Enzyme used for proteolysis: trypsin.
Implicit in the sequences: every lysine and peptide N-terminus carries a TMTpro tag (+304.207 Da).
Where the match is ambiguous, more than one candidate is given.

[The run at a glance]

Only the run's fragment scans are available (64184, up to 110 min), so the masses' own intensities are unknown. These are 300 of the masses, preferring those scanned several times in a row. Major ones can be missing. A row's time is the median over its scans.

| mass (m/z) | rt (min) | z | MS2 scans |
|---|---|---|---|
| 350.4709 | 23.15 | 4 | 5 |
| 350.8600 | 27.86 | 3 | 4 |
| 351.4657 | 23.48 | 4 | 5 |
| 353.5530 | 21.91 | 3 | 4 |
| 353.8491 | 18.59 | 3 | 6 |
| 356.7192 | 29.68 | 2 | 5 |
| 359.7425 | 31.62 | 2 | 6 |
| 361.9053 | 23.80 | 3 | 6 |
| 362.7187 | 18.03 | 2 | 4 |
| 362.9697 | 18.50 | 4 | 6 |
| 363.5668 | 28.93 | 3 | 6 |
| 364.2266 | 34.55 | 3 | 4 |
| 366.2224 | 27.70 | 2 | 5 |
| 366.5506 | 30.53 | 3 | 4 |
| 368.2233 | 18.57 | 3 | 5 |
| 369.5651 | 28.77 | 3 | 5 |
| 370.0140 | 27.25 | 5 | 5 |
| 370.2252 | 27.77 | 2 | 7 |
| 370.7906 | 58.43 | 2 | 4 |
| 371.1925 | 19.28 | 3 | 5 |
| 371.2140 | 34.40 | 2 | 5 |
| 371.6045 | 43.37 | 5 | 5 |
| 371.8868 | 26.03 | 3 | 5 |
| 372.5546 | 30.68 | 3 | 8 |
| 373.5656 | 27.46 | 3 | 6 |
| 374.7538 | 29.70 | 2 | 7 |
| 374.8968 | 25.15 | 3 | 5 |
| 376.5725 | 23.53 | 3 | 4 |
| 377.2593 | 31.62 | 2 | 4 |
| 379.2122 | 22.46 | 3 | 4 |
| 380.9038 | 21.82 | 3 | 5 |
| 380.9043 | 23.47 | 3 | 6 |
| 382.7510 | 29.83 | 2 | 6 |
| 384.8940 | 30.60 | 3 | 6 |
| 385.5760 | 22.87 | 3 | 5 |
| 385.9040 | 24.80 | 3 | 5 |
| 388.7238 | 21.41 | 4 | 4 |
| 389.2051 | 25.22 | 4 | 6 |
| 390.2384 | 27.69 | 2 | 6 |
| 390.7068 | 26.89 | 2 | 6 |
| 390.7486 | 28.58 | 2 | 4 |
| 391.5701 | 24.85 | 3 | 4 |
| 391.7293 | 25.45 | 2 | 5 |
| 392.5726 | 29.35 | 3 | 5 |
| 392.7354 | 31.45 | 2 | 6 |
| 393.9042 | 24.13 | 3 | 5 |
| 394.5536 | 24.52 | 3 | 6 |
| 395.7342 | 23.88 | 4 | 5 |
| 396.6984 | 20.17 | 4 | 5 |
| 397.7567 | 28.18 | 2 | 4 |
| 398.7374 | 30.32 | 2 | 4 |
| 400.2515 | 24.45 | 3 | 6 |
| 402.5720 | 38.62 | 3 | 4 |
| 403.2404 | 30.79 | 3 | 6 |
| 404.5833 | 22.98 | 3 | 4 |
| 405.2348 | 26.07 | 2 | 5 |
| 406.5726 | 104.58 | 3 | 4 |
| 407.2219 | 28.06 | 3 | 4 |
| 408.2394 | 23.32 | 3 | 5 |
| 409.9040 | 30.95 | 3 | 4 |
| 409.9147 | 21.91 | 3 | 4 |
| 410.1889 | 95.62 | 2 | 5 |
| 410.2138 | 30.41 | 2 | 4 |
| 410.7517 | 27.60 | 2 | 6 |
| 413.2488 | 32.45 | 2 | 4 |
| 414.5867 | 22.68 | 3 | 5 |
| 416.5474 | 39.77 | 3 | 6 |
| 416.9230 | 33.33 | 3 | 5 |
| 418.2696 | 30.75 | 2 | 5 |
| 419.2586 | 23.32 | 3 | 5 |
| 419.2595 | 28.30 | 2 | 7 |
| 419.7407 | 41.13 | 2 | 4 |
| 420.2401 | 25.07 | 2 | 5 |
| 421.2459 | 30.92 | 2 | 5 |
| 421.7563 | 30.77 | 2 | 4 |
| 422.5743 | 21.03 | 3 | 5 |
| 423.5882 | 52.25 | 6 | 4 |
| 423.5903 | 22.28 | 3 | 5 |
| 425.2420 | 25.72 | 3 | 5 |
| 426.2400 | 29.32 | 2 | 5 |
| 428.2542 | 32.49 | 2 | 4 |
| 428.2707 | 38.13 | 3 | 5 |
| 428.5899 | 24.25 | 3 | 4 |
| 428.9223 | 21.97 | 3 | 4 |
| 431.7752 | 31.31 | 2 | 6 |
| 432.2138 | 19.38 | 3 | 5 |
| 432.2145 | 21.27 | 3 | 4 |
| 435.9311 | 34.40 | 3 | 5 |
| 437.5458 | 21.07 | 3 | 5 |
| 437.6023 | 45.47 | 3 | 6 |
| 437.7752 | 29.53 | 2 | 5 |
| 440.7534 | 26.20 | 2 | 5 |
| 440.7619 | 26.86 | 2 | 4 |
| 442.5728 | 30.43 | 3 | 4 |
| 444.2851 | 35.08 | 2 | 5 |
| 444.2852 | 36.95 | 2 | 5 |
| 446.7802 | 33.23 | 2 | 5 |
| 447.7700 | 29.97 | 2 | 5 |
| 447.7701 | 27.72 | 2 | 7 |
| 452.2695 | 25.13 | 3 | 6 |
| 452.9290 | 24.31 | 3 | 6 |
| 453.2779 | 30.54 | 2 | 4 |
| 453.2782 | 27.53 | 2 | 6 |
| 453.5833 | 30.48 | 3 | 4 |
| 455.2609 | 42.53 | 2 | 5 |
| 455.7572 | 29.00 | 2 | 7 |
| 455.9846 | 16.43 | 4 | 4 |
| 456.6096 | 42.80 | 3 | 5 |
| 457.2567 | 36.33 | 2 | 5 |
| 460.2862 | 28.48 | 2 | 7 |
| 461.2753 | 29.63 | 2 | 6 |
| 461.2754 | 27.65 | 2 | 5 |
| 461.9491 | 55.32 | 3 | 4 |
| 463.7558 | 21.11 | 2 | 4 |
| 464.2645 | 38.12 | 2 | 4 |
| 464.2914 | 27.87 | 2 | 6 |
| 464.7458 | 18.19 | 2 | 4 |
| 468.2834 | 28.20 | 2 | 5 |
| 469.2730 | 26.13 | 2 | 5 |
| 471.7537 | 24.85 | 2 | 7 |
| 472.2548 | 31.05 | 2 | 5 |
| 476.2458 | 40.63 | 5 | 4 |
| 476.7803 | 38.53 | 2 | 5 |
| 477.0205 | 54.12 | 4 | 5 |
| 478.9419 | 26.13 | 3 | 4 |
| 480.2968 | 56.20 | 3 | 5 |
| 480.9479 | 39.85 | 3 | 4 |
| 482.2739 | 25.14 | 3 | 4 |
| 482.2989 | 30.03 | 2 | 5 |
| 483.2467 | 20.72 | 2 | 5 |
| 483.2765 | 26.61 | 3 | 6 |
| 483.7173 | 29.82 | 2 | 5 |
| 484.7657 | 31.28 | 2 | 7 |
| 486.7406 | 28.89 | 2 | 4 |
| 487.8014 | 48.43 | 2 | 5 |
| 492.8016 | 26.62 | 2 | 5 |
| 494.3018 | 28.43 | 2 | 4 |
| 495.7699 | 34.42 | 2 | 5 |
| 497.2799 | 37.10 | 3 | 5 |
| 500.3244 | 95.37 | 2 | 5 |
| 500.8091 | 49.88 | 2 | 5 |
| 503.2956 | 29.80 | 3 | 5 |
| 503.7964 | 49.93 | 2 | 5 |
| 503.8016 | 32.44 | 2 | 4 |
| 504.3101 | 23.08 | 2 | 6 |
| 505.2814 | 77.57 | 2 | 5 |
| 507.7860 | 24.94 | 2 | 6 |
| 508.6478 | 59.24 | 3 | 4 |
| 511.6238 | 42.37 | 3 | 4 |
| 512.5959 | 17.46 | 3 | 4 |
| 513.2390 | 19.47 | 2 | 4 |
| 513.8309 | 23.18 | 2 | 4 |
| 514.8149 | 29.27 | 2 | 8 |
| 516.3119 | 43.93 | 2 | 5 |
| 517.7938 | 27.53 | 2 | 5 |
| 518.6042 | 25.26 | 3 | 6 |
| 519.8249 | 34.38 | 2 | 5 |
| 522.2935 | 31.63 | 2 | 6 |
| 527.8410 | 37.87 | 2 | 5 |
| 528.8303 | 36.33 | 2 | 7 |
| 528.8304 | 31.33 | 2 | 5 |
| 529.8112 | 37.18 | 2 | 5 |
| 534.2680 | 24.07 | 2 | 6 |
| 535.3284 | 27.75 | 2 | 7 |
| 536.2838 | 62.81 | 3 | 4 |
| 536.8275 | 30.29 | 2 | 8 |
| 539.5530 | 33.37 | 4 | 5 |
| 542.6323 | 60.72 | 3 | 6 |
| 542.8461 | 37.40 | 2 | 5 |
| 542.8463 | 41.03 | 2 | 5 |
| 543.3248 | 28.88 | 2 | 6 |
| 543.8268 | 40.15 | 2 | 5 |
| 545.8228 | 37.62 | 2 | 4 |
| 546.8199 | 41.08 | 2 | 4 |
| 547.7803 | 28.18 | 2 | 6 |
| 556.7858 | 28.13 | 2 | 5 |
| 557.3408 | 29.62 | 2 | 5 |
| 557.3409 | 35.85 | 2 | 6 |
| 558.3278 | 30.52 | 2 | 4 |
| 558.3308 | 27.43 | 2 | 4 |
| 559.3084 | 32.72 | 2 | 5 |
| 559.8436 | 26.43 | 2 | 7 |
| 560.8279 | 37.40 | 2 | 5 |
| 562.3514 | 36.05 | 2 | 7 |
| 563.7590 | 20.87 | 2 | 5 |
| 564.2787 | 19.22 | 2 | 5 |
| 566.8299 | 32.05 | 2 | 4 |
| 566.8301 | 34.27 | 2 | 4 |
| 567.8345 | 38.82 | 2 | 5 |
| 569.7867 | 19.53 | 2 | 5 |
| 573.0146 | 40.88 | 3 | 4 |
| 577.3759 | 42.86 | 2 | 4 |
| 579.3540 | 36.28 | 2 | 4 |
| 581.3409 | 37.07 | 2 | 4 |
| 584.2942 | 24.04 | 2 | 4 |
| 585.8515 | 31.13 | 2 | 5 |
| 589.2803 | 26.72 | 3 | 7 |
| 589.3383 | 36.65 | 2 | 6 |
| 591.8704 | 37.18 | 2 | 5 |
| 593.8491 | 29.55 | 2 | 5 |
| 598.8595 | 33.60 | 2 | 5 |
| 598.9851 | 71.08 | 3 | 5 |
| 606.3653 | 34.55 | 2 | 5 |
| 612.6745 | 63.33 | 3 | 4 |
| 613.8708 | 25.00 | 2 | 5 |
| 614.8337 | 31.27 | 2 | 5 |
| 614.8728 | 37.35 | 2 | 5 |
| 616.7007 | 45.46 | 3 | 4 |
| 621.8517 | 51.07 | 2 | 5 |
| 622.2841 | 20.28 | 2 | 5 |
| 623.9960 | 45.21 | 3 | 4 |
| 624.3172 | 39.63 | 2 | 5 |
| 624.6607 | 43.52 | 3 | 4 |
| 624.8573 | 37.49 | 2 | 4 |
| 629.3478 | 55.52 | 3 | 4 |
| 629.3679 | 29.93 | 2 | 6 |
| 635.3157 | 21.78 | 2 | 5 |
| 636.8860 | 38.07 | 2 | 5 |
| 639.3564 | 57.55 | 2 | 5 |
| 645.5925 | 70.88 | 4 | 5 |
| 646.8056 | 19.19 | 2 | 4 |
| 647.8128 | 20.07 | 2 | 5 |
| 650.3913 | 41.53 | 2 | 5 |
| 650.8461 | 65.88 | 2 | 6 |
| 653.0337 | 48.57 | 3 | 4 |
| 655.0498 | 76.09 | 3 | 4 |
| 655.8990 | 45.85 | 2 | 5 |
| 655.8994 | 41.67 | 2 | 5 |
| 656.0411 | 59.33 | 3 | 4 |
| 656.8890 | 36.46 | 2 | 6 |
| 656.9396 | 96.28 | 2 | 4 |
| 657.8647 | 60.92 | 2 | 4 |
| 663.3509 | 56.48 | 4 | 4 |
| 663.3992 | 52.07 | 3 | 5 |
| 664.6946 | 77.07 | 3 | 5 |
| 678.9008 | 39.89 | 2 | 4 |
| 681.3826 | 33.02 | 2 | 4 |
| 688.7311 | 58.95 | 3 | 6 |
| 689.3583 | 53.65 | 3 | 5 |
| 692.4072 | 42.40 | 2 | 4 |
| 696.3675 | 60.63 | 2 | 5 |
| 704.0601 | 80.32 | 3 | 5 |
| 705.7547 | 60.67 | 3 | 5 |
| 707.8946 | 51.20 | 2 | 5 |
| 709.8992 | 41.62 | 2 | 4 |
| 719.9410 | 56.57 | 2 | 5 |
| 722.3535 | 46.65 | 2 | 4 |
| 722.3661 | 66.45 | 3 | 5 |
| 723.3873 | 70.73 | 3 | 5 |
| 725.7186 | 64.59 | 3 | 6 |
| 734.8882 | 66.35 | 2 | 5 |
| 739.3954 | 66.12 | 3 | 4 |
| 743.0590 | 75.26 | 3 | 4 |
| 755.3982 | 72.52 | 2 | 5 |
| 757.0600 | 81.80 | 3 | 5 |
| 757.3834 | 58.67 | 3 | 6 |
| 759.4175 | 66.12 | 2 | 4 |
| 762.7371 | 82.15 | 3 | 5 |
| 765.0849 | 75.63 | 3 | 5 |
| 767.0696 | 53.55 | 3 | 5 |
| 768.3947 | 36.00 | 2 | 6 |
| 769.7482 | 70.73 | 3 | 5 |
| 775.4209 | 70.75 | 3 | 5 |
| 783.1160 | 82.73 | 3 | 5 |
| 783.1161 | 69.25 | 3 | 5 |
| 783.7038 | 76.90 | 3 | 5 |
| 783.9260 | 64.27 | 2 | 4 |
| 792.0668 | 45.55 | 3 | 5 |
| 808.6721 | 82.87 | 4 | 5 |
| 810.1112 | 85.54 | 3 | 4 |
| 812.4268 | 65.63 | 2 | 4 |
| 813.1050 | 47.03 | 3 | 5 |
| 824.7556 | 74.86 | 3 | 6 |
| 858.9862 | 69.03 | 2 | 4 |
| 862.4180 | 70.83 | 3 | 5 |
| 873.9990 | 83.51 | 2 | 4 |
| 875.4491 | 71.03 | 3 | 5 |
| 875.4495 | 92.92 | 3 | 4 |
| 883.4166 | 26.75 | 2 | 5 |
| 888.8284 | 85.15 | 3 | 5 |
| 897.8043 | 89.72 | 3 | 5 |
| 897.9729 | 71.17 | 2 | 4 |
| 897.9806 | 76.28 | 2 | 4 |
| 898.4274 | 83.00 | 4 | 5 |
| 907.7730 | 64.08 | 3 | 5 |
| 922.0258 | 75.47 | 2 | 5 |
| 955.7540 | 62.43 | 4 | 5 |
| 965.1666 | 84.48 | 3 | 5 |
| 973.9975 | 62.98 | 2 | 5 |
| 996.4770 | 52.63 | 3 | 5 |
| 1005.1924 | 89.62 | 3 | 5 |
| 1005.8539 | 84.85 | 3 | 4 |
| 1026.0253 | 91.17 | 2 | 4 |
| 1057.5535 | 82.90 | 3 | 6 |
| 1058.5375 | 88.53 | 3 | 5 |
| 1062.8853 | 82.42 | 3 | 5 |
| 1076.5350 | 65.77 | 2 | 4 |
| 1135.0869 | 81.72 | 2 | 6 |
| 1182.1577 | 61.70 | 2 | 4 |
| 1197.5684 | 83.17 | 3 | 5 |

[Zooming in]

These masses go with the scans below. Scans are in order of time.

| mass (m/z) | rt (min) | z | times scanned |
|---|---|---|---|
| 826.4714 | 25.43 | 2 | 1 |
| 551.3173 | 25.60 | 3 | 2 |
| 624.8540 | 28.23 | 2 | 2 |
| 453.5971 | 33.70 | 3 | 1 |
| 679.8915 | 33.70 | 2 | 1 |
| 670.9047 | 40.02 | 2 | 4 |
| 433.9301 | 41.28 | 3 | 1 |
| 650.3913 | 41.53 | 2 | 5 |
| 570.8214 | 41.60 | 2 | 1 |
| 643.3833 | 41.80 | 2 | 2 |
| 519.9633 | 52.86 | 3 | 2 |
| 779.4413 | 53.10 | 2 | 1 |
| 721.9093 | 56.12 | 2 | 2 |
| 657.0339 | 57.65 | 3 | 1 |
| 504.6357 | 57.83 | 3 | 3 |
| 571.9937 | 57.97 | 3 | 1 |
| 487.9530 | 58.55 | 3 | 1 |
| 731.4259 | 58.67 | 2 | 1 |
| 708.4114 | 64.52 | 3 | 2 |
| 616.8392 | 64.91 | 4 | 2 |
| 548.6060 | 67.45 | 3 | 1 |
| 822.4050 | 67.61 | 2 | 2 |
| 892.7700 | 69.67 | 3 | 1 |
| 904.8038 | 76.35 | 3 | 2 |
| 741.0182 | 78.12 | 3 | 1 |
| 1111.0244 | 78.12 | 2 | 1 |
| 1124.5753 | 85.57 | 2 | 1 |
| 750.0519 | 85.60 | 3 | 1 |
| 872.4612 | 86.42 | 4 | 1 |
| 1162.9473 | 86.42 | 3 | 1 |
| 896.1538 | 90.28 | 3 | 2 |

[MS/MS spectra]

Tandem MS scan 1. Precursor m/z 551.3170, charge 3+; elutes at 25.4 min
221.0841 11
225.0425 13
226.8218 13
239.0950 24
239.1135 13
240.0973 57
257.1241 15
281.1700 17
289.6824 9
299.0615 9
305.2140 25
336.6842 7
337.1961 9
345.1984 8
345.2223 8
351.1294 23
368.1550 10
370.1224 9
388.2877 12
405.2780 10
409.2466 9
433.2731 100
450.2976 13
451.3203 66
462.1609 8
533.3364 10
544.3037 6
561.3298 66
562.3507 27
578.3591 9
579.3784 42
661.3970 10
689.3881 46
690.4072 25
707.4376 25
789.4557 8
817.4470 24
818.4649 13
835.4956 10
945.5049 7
Top hit: QQQQQQQK
How sure: secure, 99%
Peak assignments: 257.12 = internal QQ; 305.21 = tag ion; 405.28 = a1; 433.27 = b1; 451.32 = y1; 533.34 = a2; 544.30 = b2-NH3; 561.33 = b2; 562.35 = y2-NH3; 579.38 = y2; 661.40 = a3; 689.39 = b3; 690.41 = y3-NH3; 707.44 = y3; 789.46 = a4; 817.45 = b4; 818.46 = y4-NH3; 835.50 = y4; 945.50 = b5

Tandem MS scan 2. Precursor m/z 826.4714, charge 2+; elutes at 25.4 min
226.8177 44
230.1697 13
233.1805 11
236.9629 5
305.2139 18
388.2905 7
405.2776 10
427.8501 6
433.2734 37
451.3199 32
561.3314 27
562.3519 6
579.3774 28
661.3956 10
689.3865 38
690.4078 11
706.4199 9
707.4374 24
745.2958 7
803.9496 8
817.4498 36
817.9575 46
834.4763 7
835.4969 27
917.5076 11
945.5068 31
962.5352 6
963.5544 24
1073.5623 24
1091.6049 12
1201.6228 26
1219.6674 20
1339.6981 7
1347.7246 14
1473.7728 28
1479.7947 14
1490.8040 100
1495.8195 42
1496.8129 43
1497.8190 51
The same neutral mass as scan 1, in a different charge state and at about the same time. Recurring here: scan 1's b2, b3, b4, b5, y1, y2, y3 and y4.
Top hit: QQQQQQQK
How sure: secure, 99%
Peak assignments: 305.21 = tag ion; 405.28 = a1; 433.27 = b1; 451.32 = y1; 561.33 = b2; 562.35 = y2-NH3; 579.38 = y2; 661.40 = a3; 689.39 = b3; 690.41 = y3-NH3; 707.44 = y3; 817.45 = b4; 817.96 = p-NH3++; 835.50 = y4; 917.51 = a5; 945.51 = b5; 963.55 = y5; 1073.56 = b6; 1091.60 = y6; 1201.62 = b7; 1219.67 = y7

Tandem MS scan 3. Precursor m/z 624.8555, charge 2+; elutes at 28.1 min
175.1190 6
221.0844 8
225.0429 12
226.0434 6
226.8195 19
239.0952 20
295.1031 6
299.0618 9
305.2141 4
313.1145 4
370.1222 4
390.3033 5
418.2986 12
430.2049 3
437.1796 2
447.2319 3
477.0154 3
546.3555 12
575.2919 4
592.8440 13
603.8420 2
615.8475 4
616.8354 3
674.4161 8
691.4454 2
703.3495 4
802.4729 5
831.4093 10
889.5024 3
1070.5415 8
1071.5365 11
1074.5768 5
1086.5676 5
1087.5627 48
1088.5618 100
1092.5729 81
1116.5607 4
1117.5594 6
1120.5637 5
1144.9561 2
Top hit: LQQQSQGR
How sure: probable, 90%
Peak assignments: 175.12 = y1; 305.21 = tag ion; 390.30 = a1; 418.30 = b1; 430.20 = y4-NH3; 447.23 = y4; 546.36 = b2; 575.29 = y5; 615.85 = p-H2O++; 674.42 = b3; 703.35 = y6; 802.47 = b4; 831.41 = y7; 889.50 = b5; 1074.58 = b7

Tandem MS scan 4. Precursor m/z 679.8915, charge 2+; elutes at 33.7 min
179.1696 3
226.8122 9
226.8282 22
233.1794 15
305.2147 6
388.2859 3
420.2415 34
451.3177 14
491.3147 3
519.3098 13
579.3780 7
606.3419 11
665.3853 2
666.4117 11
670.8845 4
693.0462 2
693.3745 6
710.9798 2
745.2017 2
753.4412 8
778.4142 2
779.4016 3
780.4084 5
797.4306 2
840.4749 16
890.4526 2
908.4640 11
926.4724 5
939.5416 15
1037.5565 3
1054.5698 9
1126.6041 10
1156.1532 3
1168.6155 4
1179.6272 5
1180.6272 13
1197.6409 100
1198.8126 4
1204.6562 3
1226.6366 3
Top hit: DVSSSQK
How sure: secure, 99%
Peak assignments: 305.21 = tag ion; 420.24 = b1; 451.32 = y1; 491.31 = a2; 519.31 = b2; 579.38 = y2; 606.34 = b3; 666.41 = y3; 670.88 = p-H2O++; 693.37 = b4; 753.44 = y4; 780.41 = b5; 840.47 = y5; 890.45 = b6-H2O; 908.46 = b6; 939.54 = y6

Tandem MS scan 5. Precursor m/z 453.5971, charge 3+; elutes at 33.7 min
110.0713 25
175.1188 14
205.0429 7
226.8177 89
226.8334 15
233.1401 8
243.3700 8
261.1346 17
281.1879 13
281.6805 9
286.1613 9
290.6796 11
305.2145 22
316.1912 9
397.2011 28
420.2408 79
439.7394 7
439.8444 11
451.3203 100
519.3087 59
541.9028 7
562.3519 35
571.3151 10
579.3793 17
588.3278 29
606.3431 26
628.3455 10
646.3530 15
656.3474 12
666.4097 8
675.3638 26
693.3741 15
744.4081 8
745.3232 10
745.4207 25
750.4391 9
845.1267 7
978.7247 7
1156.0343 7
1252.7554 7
Same neutral mass as scan 4, at another charge and at about the same time. The peaks in common include scan 4's b1, b2, b3, b4, y1, y2 and y3.
Top hit: DVSSSQK
How sure: secure, 99%
Peak assignments: 281.68 = y2-NH3++; 305.21 = tag ion; 420.24 = b1; 451.32 = y1; 519.31 = b2; 562.35 = y2-NH3; 579.38 = y2; 588.33 = b3-H2O; 606.34 = b3; 666.41 = y3; 675.36 = b4-H2O; 693.37 = b4

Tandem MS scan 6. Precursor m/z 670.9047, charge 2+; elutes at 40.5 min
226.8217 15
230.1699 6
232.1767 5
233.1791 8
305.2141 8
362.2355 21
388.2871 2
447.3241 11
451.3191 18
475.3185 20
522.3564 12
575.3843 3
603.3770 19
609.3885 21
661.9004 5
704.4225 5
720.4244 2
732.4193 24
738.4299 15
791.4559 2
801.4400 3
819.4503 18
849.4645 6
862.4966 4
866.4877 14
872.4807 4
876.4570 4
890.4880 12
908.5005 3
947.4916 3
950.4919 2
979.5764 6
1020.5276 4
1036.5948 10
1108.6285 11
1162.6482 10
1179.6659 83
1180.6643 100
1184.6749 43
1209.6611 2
Top hit: GIQESAK
How sure: secure, 99%
Peak assignments: 305.21 = tag ion; 362.24 = b1; 447.32 = a2; 451.32 = y1; 475.32 = b2; 522.36 = y2; 575.38 = a3; 603.38 = b3; 609.39 = y3; 661.90 = p-H2O++; 704.42 = a4; 720.42 = y4-H2O; 732.42 = b4; 738.43 = y4; 791.46 = a5; 801.44 = b5-H2O; 819.45 = b5; 849.46 = y5-NH3; 862.50 = a6; 866.49 = y5; 872.48 = b6-H2O; 890.49 = b6; 979.58 = y6

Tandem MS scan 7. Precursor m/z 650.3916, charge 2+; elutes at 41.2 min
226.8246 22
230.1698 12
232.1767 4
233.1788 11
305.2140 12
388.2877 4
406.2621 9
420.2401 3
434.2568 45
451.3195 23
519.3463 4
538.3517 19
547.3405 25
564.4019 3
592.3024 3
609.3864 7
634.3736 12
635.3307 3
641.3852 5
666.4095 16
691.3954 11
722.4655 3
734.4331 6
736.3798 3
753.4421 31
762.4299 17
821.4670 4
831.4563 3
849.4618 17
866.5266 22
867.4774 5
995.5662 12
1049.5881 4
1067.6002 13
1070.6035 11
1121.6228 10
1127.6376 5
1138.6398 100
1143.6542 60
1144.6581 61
Top hit: EISGASK
How sure: secure, 99%
Peak assignments: 305.21 = tag ion; 406.26 = a1; 434.26 = b1; 451.32 = y1; 519.35 = a2; 538.35 = y2; 547.34 = b2; 609.39 = y3; 634.37 = b3; 641.39 = p-H2O++; 666.41 = y4; 691.40 = b4; 734.43 = a5; 753.44 = y5; 762.43 = b5; 821.47 = a6; 831.46 = b6-H2O; 849.46 = b6; 866.53 = y6

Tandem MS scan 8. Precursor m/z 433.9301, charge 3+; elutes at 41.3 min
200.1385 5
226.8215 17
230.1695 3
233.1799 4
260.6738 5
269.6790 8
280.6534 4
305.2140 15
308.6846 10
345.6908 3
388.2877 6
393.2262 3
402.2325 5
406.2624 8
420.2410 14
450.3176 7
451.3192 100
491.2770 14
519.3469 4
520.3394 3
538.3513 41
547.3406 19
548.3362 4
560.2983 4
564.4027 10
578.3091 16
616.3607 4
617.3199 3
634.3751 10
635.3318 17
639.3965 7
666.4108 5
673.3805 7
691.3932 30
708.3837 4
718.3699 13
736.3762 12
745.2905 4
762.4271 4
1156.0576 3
Same neutral mass as scan 7, at another charge and at about the same time. Shared peaks include scan 7's b2, b3, b4, b5, y1, y2 and y4.
Top hit: EISGASK
How sure: probable, 95%
Peak assignments: 260.67 = y2-H2O++; 269.68 = y2++; 305.21 = tag ion; 406.26 = a1; 451.32 = y1; 519.35 = a2; 520.34 = y2-H2O; 538.35 = y2; 547.34 = b2; 616.36 = b3-H2O; 634.38 = b3; 666.41 = y4; 673.38 = b4-H2O; 691.39 = b4; 762.43 = b5

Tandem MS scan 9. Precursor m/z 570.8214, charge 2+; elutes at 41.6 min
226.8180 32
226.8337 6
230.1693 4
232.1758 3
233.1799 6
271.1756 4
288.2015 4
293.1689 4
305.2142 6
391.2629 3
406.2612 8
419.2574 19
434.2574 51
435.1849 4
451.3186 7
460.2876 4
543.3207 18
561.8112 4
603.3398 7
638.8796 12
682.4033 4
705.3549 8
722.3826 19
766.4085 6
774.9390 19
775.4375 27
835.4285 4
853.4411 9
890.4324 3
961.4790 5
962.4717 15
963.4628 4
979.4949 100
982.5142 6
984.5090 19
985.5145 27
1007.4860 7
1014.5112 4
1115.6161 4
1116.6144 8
Top hit: NPSYSLR
How sure: probable, 95%
Peak assignments: 271.18 = y2-NH3; 288.20 = y2; 305.21 = tag ion; 391.26 = a1; 419.26 = b1; 561.81 = p-H2O++; 603.34 = b3; 705.35 = y6-NH3; 722.38 = y6; 766.41 = b4; 835.43 = b5-H2O; 853.44 = b5

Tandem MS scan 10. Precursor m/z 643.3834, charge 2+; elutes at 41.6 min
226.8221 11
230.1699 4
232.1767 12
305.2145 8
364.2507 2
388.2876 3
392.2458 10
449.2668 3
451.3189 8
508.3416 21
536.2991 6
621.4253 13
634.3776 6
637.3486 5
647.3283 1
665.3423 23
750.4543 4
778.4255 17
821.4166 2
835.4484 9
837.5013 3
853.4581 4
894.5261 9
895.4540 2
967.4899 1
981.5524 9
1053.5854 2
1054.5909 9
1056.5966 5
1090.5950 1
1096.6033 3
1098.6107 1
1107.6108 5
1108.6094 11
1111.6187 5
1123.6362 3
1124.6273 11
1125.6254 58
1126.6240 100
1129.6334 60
Top hit: SGSELGK
How sure: secure, 99%
Peak assignments: 305.21 = tag ion; 364.25 = a1; 392.25 = b1; 449.27 = b2; 451.32 = y1; 508.34 = y2; 536.30 = b3; 621.43 = y3; 634.38 = p-H2O++; 637.35 = a4; 647.33 = b4-H2O; 665.34 = b4; 778.43 = b5; 835.45 = b6; 837.50 = y5; 894.53 = y6

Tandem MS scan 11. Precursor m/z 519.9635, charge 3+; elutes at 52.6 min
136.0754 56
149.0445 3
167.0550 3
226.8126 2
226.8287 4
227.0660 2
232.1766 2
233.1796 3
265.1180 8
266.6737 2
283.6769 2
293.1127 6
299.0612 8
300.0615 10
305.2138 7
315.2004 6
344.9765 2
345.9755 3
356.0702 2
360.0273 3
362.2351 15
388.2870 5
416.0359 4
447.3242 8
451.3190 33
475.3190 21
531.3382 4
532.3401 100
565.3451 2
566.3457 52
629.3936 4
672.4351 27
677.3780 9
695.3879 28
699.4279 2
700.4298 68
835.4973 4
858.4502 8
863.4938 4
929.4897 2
Top hit: GIGPAYEDK
How sure: secure, 99%
Peak assignments: 136.08 = imm(Y); 265.12 = internal YE-CO; 283.68 = y2++; 293.11 = internal YE; 305.21 = tag ion; 362.24 = b1; 447.32 = a2; 451.32 = y1; 475.32 = b2; 532.34 = b3; 566.35 = y2; 629.39 = b4; 672.44 = a5; 677.38 = y3-H2O; 695.39 = y3; 700.43 = b5; 835.50 = a6; 858.45 = y4; 863.49 = b6; 929.49 = y5

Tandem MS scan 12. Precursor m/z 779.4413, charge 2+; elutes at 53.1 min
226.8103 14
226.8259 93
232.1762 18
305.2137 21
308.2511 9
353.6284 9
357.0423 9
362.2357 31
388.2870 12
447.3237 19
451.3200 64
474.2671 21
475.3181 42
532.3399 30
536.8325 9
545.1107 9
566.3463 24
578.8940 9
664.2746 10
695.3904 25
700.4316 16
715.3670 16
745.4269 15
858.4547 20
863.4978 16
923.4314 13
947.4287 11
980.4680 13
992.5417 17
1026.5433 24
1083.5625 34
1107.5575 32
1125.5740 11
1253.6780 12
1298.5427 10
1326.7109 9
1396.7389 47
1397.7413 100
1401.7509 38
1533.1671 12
The same neutral mass as scan 11, at another charge. Shared peaks include scan 11's b2, b3, b5, b6, y1, y2, y3 and y4.
Top hit: GIGPAYEDK
How sure: secure, 99%
Peak assignments: 305.21 = tag ion; 362.24 = b1; 447.32 = a2; 451.32 = y1; 475.32 = b2; 532.34 = b3; 566.35 = y2; 695.39 = y3; 700.43 = b5; 858.45 = y4; 863.50 = b6; 992.54 = b7; 1026.54 = y6; 1083.56 = y7; 1107.56 = b8

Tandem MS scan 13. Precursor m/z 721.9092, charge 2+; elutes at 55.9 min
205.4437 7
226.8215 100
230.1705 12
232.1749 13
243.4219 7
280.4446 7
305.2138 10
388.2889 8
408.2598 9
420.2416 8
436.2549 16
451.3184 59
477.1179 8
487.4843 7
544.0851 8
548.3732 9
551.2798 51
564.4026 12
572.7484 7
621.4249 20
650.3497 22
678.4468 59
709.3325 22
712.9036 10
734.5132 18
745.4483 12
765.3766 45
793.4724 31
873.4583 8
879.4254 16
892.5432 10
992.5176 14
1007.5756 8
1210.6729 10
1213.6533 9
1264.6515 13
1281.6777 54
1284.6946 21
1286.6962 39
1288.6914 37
Top hit: MDVN(+0.98)GGIK
How sure: secure, 99%
Peak assignments: 305.21 = tag ion; 408.26 = a1; 436.25 = b1; 451.32 = y1; 551.28 = b2; 564.40 = y2; 621.42 = y3; 650.35 = b3; 678.45 = y4; 712.90 = p-H2O++; 765.38 = b4; 793.47 = y5; 879.43 = b6; 892.54 = y6; 1007.58 = y7

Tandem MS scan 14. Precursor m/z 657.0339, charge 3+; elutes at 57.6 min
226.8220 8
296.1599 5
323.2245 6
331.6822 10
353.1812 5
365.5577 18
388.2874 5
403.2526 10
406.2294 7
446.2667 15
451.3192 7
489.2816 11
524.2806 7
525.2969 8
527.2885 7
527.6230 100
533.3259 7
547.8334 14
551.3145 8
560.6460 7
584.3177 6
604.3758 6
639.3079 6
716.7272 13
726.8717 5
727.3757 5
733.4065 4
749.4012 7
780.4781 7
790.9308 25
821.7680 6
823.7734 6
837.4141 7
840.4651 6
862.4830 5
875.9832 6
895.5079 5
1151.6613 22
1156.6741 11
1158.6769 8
Top hit: GYHKIEEDVAIS
How sure: secure, 99%
Peak assignments: 331.68 = b3++; 525.30 = b2; 547.83 = b4++; 604.38 = b5++; 790.93 = b8++; 840.47 = b9++; 875.98 = b10++

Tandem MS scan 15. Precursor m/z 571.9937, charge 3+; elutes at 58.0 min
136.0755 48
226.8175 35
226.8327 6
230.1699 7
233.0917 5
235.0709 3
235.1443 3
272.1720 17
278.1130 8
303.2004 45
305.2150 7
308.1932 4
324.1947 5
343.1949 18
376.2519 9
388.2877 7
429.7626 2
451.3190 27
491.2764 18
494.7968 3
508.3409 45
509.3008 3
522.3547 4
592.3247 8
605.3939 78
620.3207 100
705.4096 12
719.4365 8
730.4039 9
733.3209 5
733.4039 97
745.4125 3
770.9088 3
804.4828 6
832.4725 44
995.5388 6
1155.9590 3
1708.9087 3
Top hit: ADEIVYNPGK
How sure: secure, 99%
Peak assignments: 136.08 = imm(Y); 278.11 = internal YN; 303.20 = y3++; 305.22 = tag ion; 376.25 = b1; 451.32 = y1; 491.28 = b2; 508.34 = y2; 592.32 = a3; 605.39 = y3; 620.32 = b3; 705.41 = a4; 719.44 = y4; 733.40 = b4; 804.48 = a5; 832.47 = b5; 995.54 = b6

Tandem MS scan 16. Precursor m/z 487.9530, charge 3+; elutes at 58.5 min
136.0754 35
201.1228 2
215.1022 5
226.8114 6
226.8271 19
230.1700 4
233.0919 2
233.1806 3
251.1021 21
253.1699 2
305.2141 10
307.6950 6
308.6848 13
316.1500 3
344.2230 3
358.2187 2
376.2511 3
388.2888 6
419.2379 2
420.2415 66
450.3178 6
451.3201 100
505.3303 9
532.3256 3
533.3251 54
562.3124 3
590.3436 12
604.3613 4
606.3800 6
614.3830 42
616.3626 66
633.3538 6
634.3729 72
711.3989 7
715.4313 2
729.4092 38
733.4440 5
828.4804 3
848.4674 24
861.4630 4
Top hit: DITVDYK
How sure: secure, 98%
Peak assignments: 136.08 = imm(Y); 201.12 = internal TV; 215.10 = internal VD; 305.21 = tag ion; 307.70 = y2++; 316.15 = internal TVD; 420.24 = b1; 451.32 = y1; 505.33 = a2; 533.33 = b2; 606.38 = a3; 614.38 = y2; 616.36 = b3-H2O; 634.37 = b3; 711.40 = y3-H2O; 715.43 = b4-H2O; 729.41 = y3; 733.44 = b4; 828.48 = y4; 848.47 = b5

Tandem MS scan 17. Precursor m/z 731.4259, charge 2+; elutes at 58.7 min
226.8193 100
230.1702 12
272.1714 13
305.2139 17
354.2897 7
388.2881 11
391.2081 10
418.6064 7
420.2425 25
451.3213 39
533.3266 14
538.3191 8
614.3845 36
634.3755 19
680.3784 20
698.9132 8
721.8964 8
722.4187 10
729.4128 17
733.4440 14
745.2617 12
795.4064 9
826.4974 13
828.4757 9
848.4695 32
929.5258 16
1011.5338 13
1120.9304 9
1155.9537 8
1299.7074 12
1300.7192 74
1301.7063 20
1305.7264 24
Same neutral mass as scan 16, in a different charge state and at about the same time. Shared peaks include that scan's b2, b3, b4, b5, y1, y2, y3 and y4.
Top hit: DITVDYK
How sure: secure, 99%
Peak assignments: 305.21 = tag ion; 420.24 = b1; 451.32 = y1; 533.33 = b2; 614.38 = y2; 634.38 = b3; 722.42 = p-H2O++; 729.41 = y3; 733.44 = b4; 828.48 = y4; 848.47 = b5; 929.53 = y5; 1011.53 = b6

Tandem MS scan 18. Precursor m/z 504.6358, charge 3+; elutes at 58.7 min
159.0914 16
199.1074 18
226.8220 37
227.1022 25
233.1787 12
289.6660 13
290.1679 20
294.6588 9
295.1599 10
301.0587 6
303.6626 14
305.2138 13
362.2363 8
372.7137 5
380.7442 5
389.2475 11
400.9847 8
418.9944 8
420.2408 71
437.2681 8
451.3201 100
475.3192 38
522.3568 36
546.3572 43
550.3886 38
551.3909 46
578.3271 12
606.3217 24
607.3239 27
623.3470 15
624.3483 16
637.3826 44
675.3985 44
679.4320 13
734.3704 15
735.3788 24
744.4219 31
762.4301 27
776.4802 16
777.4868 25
Top hit: GLAESIDAK
How sure: favoured, 80%
Competing matches: GLAESLDAK - outside chance, 20%
Mass alone cannot separate the I and L versions.
Peak assignments under the best match: 305.21 = tag ion; 362.24 = b1; 451.32 = y1; 475.32 = b2; 522.36 = y2; 546.36 = b3; 637.38 = y3; 675.40 = b4; 744.42 = b5-H2O; 762.43 = b5

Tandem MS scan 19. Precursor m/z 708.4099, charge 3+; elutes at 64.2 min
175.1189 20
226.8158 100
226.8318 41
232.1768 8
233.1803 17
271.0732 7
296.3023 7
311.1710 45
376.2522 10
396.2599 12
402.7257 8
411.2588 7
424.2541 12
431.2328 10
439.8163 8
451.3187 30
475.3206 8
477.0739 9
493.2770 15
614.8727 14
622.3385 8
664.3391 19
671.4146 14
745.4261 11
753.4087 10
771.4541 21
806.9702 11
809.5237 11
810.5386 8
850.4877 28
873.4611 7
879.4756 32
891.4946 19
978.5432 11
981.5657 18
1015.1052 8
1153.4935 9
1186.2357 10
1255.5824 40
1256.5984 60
Top hit: no confident match

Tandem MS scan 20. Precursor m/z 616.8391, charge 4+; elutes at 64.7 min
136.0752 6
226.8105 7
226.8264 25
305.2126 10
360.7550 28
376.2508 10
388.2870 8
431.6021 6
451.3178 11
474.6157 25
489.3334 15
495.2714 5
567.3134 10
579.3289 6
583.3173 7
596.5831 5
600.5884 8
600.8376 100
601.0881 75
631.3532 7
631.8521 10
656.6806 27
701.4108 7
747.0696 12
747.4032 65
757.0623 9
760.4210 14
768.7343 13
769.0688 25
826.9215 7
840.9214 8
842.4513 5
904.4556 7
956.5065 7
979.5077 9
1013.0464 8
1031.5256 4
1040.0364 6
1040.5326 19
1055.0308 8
Top hit: ALM(+15.99)EYDESLRSELRK
How sure: secure, 99%
Peak assignments: 136.08 = imm(Y); 305.21 = tag ion; 360.76 = y3++; 376.25 = b1; 431.60 = y8+++; 451.32 = y1; 474.62 = y9+++; 489.33 = b2; 567.31 = y11+++; 600.84 = p-CH4SO++++; 601.09 = p-CH4SO++++ isotope; 701.41 = b4-CH4SO; 747.40 = b4-H2O; 760.42 = y10-NH3++; 979.51 = b6-CH4SO

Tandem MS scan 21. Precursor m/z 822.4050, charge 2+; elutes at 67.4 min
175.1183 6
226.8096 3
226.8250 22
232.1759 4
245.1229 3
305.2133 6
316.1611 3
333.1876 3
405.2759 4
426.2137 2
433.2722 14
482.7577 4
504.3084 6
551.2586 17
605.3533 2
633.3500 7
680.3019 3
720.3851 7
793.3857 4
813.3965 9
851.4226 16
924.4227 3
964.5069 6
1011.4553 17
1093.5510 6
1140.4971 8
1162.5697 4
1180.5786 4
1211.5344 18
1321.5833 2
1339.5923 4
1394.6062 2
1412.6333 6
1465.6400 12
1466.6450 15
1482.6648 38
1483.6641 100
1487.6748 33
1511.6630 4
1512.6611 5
Top hit: QAESMLESMASR
How sure: secure, 99%
Peak assignments: 175.12 = y1; 245.12 = y2-NH3; 305.21 = tag ion; 316.16 = y3-NH3; 333.19 = y3; 405.28 = a1; 433.27 = b1; 504.31 = b2; 551.26 = y5; 605.35 = a3; 633.35 = b3; 680.30 = y6; 720.39 = b4; 793.39 = y7; 813.40 = p-H2O++; 851.42 = b5; 924.42 = y8; 964.51 = b6; 1011.46 = y9; 1093.55 = b7; 1140.50 = y10; 1162.57 = b8-H2O; 1180.58 = b8; 1211.53 = y11

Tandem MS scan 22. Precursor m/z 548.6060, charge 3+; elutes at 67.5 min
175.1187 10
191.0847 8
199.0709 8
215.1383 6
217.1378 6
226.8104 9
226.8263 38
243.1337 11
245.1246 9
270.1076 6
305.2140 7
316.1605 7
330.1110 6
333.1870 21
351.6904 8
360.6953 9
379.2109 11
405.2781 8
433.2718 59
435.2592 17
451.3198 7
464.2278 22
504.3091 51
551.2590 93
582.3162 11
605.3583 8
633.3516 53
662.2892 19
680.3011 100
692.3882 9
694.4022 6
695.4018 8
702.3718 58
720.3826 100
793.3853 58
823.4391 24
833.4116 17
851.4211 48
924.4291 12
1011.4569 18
Same neutral mass as scan 21, in a different charge state and at about the same time. Recurring here: scan 21's b5, y1, y3, y5, y6, y7, y8 and y9.
Top hit: QAESMLESMASR
How sure: secure, 99%
Peak assignments: 175.12 = y1; 215.14 = internal LE-CO; 243.13 = internal LE; 245.12 = y2-NH3; 305.21 = tag ion; 316.16 = y3-NH3; 333.19 = y3; 405.28 = a1; 433.27 = b1; 464.23 = y4; 504.31 = b2; 551.26 = y5; 605.36 = a3; 633.35 = b3; 662.29 = y6-H2O; 680.30 = y6; 692.39 = a4; 702.37 = b4-H2O; 720.38 = b4; 793.39 = y7; 833.41 = b5-H2O; 851.42 = b5; 924.43 = y8; 1011.46 = y9

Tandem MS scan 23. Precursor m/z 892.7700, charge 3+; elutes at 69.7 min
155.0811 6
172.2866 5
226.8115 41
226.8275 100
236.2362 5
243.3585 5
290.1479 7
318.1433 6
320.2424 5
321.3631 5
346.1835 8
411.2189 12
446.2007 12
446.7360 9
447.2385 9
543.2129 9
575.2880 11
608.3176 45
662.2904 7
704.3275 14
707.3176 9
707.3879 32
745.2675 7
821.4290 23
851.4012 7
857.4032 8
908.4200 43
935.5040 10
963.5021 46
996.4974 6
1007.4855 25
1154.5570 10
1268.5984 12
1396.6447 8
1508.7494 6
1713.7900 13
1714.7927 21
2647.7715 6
Top hit: TSDVNAAPGYQNFVGFETGANGR
How sure: secure, 99%
Peak assignments: 155.08 = internal PG; 318.14 = internal PGY; 346.18 = y3; 446.20 = y9-NH3++; 575.29 = y6; 608.32 = b3; 704.33 = y7; 707.32 = internal PGYQNF; 707.39 = b4; 821.43 = b5; 851.40 = y8; 857.40 = y16++; 908.42 = y9; 935.50 = a7; 963.50 = b7; 1007.49 = y10; 1154.56 = y11; 1268.60 = y12; 1396.64 = y13; 1713.79 = y16; 1714.79 = y16 isotope

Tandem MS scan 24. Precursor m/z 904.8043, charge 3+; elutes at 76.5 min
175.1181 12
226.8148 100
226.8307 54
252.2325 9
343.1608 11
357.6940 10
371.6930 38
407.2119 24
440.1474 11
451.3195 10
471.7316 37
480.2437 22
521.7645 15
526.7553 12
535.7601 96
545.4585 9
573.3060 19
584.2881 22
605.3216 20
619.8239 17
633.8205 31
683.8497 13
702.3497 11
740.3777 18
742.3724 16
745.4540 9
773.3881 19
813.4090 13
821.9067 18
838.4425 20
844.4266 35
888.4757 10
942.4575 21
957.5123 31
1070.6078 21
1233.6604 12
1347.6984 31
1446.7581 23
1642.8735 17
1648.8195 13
Top hit: NADHAEQPVVNYLLAAEAAQQR
How sure: secure, 99%
Peak assignments: 175.12 = y1; 343.16 = y6-NH3++; 371.69 = b4++; 407.21 = b5++; 471.73 = b6++; 526.76 = b7-H2O++; 535.76 = b7++; 573.31 = y5; 584.29 = b8++; 605.32 = b3; 633.82 = b9++; 702.35 = y6; 740.38 = b11++; 742.37 = b4; 773.39 = y7; 813.41 = b5; 821.91 = b12++; 844.43 = y8; 942.46 = b6; 957.51 = y9; 1070.61 = y10; 1233.66 = y11; 1347.70 = y12; 1446.76 = y13; 1642.87 = y15

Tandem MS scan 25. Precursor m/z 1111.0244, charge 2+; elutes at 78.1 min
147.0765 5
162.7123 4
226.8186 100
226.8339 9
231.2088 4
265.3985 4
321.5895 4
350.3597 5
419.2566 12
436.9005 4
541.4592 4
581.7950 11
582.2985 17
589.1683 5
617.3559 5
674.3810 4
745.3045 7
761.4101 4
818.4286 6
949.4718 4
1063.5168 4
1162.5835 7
Top hit: NPTGSGMNVFDYSSEAIQ
How sure: secure, 99%
Peak assignments: 147.08 = y1; 419.26 = b1; 617.36 = b3; 674.38 = b4; 761.41 = b5; 818.43 = b6; 949.47 = b7; 1063.52 = b8; 1162.58 = b9

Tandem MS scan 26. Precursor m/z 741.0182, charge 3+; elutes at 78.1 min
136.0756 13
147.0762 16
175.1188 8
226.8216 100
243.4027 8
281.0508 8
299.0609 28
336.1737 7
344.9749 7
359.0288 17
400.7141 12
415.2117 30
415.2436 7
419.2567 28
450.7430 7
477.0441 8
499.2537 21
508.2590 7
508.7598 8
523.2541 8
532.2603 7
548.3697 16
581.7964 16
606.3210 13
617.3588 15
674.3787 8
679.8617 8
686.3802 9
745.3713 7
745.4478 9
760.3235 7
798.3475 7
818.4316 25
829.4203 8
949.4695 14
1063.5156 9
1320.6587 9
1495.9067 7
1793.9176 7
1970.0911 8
Same neutral mass as scan 25, at another charge and at about the same time. The peaks in common include that scan's b1, b3, b4, b6, b7, b8 and y1.
Top hit: NPTGSGMNVFDYSSEAIQ
How sure: probable, 90%
Peak assignments: 136.08 = imm(Y); 147.08 = y1; 419.26 = b1; 617.36 = b3; 674.38 = b4; 818.43 = b6; 949.47 = b7; 1063.52 = b8

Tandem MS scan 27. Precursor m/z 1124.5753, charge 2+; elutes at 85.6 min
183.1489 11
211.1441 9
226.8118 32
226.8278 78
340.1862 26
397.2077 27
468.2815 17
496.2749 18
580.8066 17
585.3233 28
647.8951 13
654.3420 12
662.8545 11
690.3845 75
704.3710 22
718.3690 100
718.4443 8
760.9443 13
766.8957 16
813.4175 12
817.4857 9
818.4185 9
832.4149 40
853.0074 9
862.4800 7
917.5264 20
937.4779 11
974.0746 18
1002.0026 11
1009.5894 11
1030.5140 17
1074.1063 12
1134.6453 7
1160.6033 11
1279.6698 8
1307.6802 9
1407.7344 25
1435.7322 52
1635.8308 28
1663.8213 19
Top hit: RNDPMLEFQPMPLEGVA
How sure: secure, 99%
Peak assignments: 183.15 = internal PL-CO; 211.14 = internal PL; 340.19 = internal PLE; 397.21 = internal PLEG; 496.27 = internal PLEGV; 585.32 = y6; 654.34 = b8++; 690.38 = b3; 718.37 = b9++; 766.90 = b10++; 813.42 = y8; 832.41 = b11++; 937.48 = b13++; 1002.00 = b14++; 1030.51 = b15++; 1160.60 = b7; 1279.67 = a8; 1307.68 = b8; 1407.73 = a9; 1435.73 = b9; 1635.83 = a11; 1663.82 = b11

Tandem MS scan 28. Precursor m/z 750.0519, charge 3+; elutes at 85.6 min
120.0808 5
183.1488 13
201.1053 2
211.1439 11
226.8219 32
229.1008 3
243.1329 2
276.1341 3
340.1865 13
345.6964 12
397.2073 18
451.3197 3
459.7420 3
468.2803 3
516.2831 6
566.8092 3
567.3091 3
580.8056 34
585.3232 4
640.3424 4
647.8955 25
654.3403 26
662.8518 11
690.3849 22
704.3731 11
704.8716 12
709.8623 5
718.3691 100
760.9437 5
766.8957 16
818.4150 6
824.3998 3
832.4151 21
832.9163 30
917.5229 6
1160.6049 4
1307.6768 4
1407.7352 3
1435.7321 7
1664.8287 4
Same neutral mass as scan 27, in a different charge state and at about the same time. Recurring here: scan 27's b7, b8, b8++, b9, b9++, b10++, b11++ and y6.
Top hit: RNDPMLEFQPMPLEGVA
How sure: secure, 99%
Peak assignments: 120.08 = imm(F); 183.15 = internal PL-CO; 201.11 = internal PM-CO; 211.14 = internal PL; 229.10 = internal PM; 243.13 = internal LE; 276.13 = internal FQ; 340.19 = internal PLE; 345.70 = b3++; 397.21 = internal PLEG; 459.74 = b5++; 516.28 = b6++; 567.31 = y6-H2O; 580.81 = b7++; 585.32 = y6; 654.34 = b8++; 690.38 = b3; 709.86 = b9-NH3++; 718.37 = b9++; 766.90 = b10++; 832.42 = b11++; 832.92 = b11++ isotope; 1160.60 = b7; 1307.68 = b8; 1407.74 = a9; 1435.73 = b9

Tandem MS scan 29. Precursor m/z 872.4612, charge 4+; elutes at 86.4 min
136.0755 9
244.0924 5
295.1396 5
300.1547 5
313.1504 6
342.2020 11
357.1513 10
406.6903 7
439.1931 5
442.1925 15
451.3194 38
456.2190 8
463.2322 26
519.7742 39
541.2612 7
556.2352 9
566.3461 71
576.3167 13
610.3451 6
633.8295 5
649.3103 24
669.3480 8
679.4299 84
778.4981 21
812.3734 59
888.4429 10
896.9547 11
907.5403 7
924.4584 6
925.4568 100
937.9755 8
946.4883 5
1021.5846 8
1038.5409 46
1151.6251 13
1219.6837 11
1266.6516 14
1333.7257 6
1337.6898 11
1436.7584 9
Top hit: NDDYLILDAVNNQVYVNPTNEVIDK
How sure: secure, 99%
Peak assignments: 136.08 = imm(Y); 244.09 = internal NE; 295.14 = internal NPT-H2O; 300.15 = internal LDA; 313.15 = internal NPT; 342.20 = internal ILD; 357.15 = internal NNQ; 442.19 = internal PTNE; 451.32 = y1; 456.22 = internal VNNQ; 541.26 = internal PTNEV; 566.35 = y2; 610.35 = y8++; 649.31 = b3; 679.43 = y3; 778.50 = y4; 812.37 = b4; 907.54 = y5; 925.46 = b5; 1021.58 = y6; 1038.54 = b6; 1151.63 = b7; 1219.68 = y8; 1266.65 = b8; 1333.73 = y9; 1337.69 = b9; 1436.76 = b10

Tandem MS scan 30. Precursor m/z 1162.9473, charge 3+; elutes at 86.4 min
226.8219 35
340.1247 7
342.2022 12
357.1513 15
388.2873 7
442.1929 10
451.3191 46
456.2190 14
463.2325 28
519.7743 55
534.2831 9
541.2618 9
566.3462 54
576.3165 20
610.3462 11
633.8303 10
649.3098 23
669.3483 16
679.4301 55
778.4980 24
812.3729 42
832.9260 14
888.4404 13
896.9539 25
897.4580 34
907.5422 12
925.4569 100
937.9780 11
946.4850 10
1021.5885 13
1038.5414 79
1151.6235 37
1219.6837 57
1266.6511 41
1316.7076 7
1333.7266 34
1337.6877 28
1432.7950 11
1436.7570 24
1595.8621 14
Same neutral mass as scan 29, at another charge and at about the same time. Recurring here: that scan's y2, y3, y4, y5, y6, y8, y8++ and y9.
Top hit: NDDYLILDAVNNQVYVNPTNEVIDK
How sure: secure, 99%
Peak assignments: 342.20 = internal ILD; 357.15 = internal NNQ; 442.19 = internal PTNE; 451.32 = y1; 456.22 = internal VNNQ; 534.28 = b2; 541.26 = internal PTNEV; 566.35 = y2; 610.35 = y8++; 649.31 = b3; 679.43 = y3; 778.50 = y4; 812.37 = b4; 897.46 = a5; 907.54 = y5; 925.46 = b5; 1021.59 = y6; 1038.54 = b6; 1151.62 = b7; 1219.68 = y8; 1266.65 = b8; 1316.71 = y9-NH3; 1333.73 = y9; 1337.69 = b9; 1432.80 = y10; 1436.76 = b10; 1595.86 = y11

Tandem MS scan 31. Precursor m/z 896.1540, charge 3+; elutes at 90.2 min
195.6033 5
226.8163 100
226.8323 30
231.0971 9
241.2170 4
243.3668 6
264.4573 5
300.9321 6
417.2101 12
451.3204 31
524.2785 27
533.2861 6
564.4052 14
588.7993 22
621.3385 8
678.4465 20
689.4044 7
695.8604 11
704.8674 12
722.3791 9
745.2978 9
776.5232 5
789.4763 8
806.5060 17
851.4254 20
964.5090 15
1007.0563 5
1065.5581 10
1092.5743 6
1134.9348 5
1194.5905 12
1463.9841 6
Top hit: MNATELTELTETELQNLK
How sure: secure, 99%
Peak assignments: 451.32 = y1; 564.41 = y2; 621.34 = b3; 678.45 = y3; 722.38 = b4; 789.48 = y4-NH3; 806.51 = y4; 851.43 = b5; 964.51 = b6; 1065.56 = b7; 1194.59 = b8

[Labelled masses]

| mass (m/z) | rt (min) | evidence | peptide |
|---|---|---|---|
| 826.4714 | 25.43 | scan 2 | QQQQQQQK |
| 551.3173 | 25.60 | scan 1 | QQQQQQQK |
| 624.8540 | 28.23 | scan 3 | LQQQSQGR |
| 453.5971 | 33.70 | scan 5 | DVSSSQK |
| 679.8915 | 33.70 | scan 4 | DVSSSQK |
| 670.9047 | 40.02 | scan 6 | GIQESAK |
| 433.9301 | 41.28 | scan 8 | EISGASK |
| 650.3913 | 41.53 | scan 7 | EISGASK |
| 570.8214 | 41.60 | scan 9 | NPSYSLR |
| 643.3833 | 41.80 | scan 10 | SGSELGK |
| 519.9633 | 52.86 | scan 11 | GIGPAYEDK |
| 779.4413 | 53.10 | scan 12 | GIGPAYEDK |
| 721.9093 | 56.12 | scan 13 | MDVN(+0.98)GGIK |
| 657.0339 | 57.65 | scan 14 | GYHKIEEDVAIS |
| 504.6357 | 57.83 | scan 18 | GLAESIDAK (I or L uncertain) |
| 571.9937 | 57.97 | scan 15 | ADEIVYNPGK |
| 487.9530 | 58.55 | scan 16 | DITVDYK |
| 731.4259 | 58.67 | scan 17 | DITVDYK |
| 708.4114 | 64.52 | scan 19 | unlabelled |
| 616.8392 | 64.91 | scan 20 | ALM(+15.99)EYDESLRSELRK |
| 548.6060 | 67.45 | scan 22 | QAESMLESMASR |
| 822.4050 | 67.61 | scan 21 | QAESMLESMASR |
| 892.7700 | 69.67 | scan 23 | TSDVNAAPGYQNFVGFETGANGR |
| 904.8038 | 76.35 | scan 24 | NADHAEQPVVNYLLAAEAAQQR |
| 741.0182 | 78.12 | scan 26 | NPTGSGMNVFDYSSEAIQ |
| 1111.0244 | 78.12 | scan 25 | NPTGSGMNVFDYSSEAIQ |
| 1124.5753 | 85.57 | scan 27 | RNDPMLEFQPMPLEGVA |
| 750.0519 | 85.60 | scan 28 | RNDPMLEFQPMPLEGVA |
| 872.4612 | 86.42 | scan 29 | NDDYLILDAVNNQVYVNPTNEVIDK |
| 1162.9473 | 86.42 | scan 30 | NDDYLILDAVNNQVYVNPTNEVIDK |
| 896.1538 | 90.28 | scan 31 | MNATELTELTETELQNLK |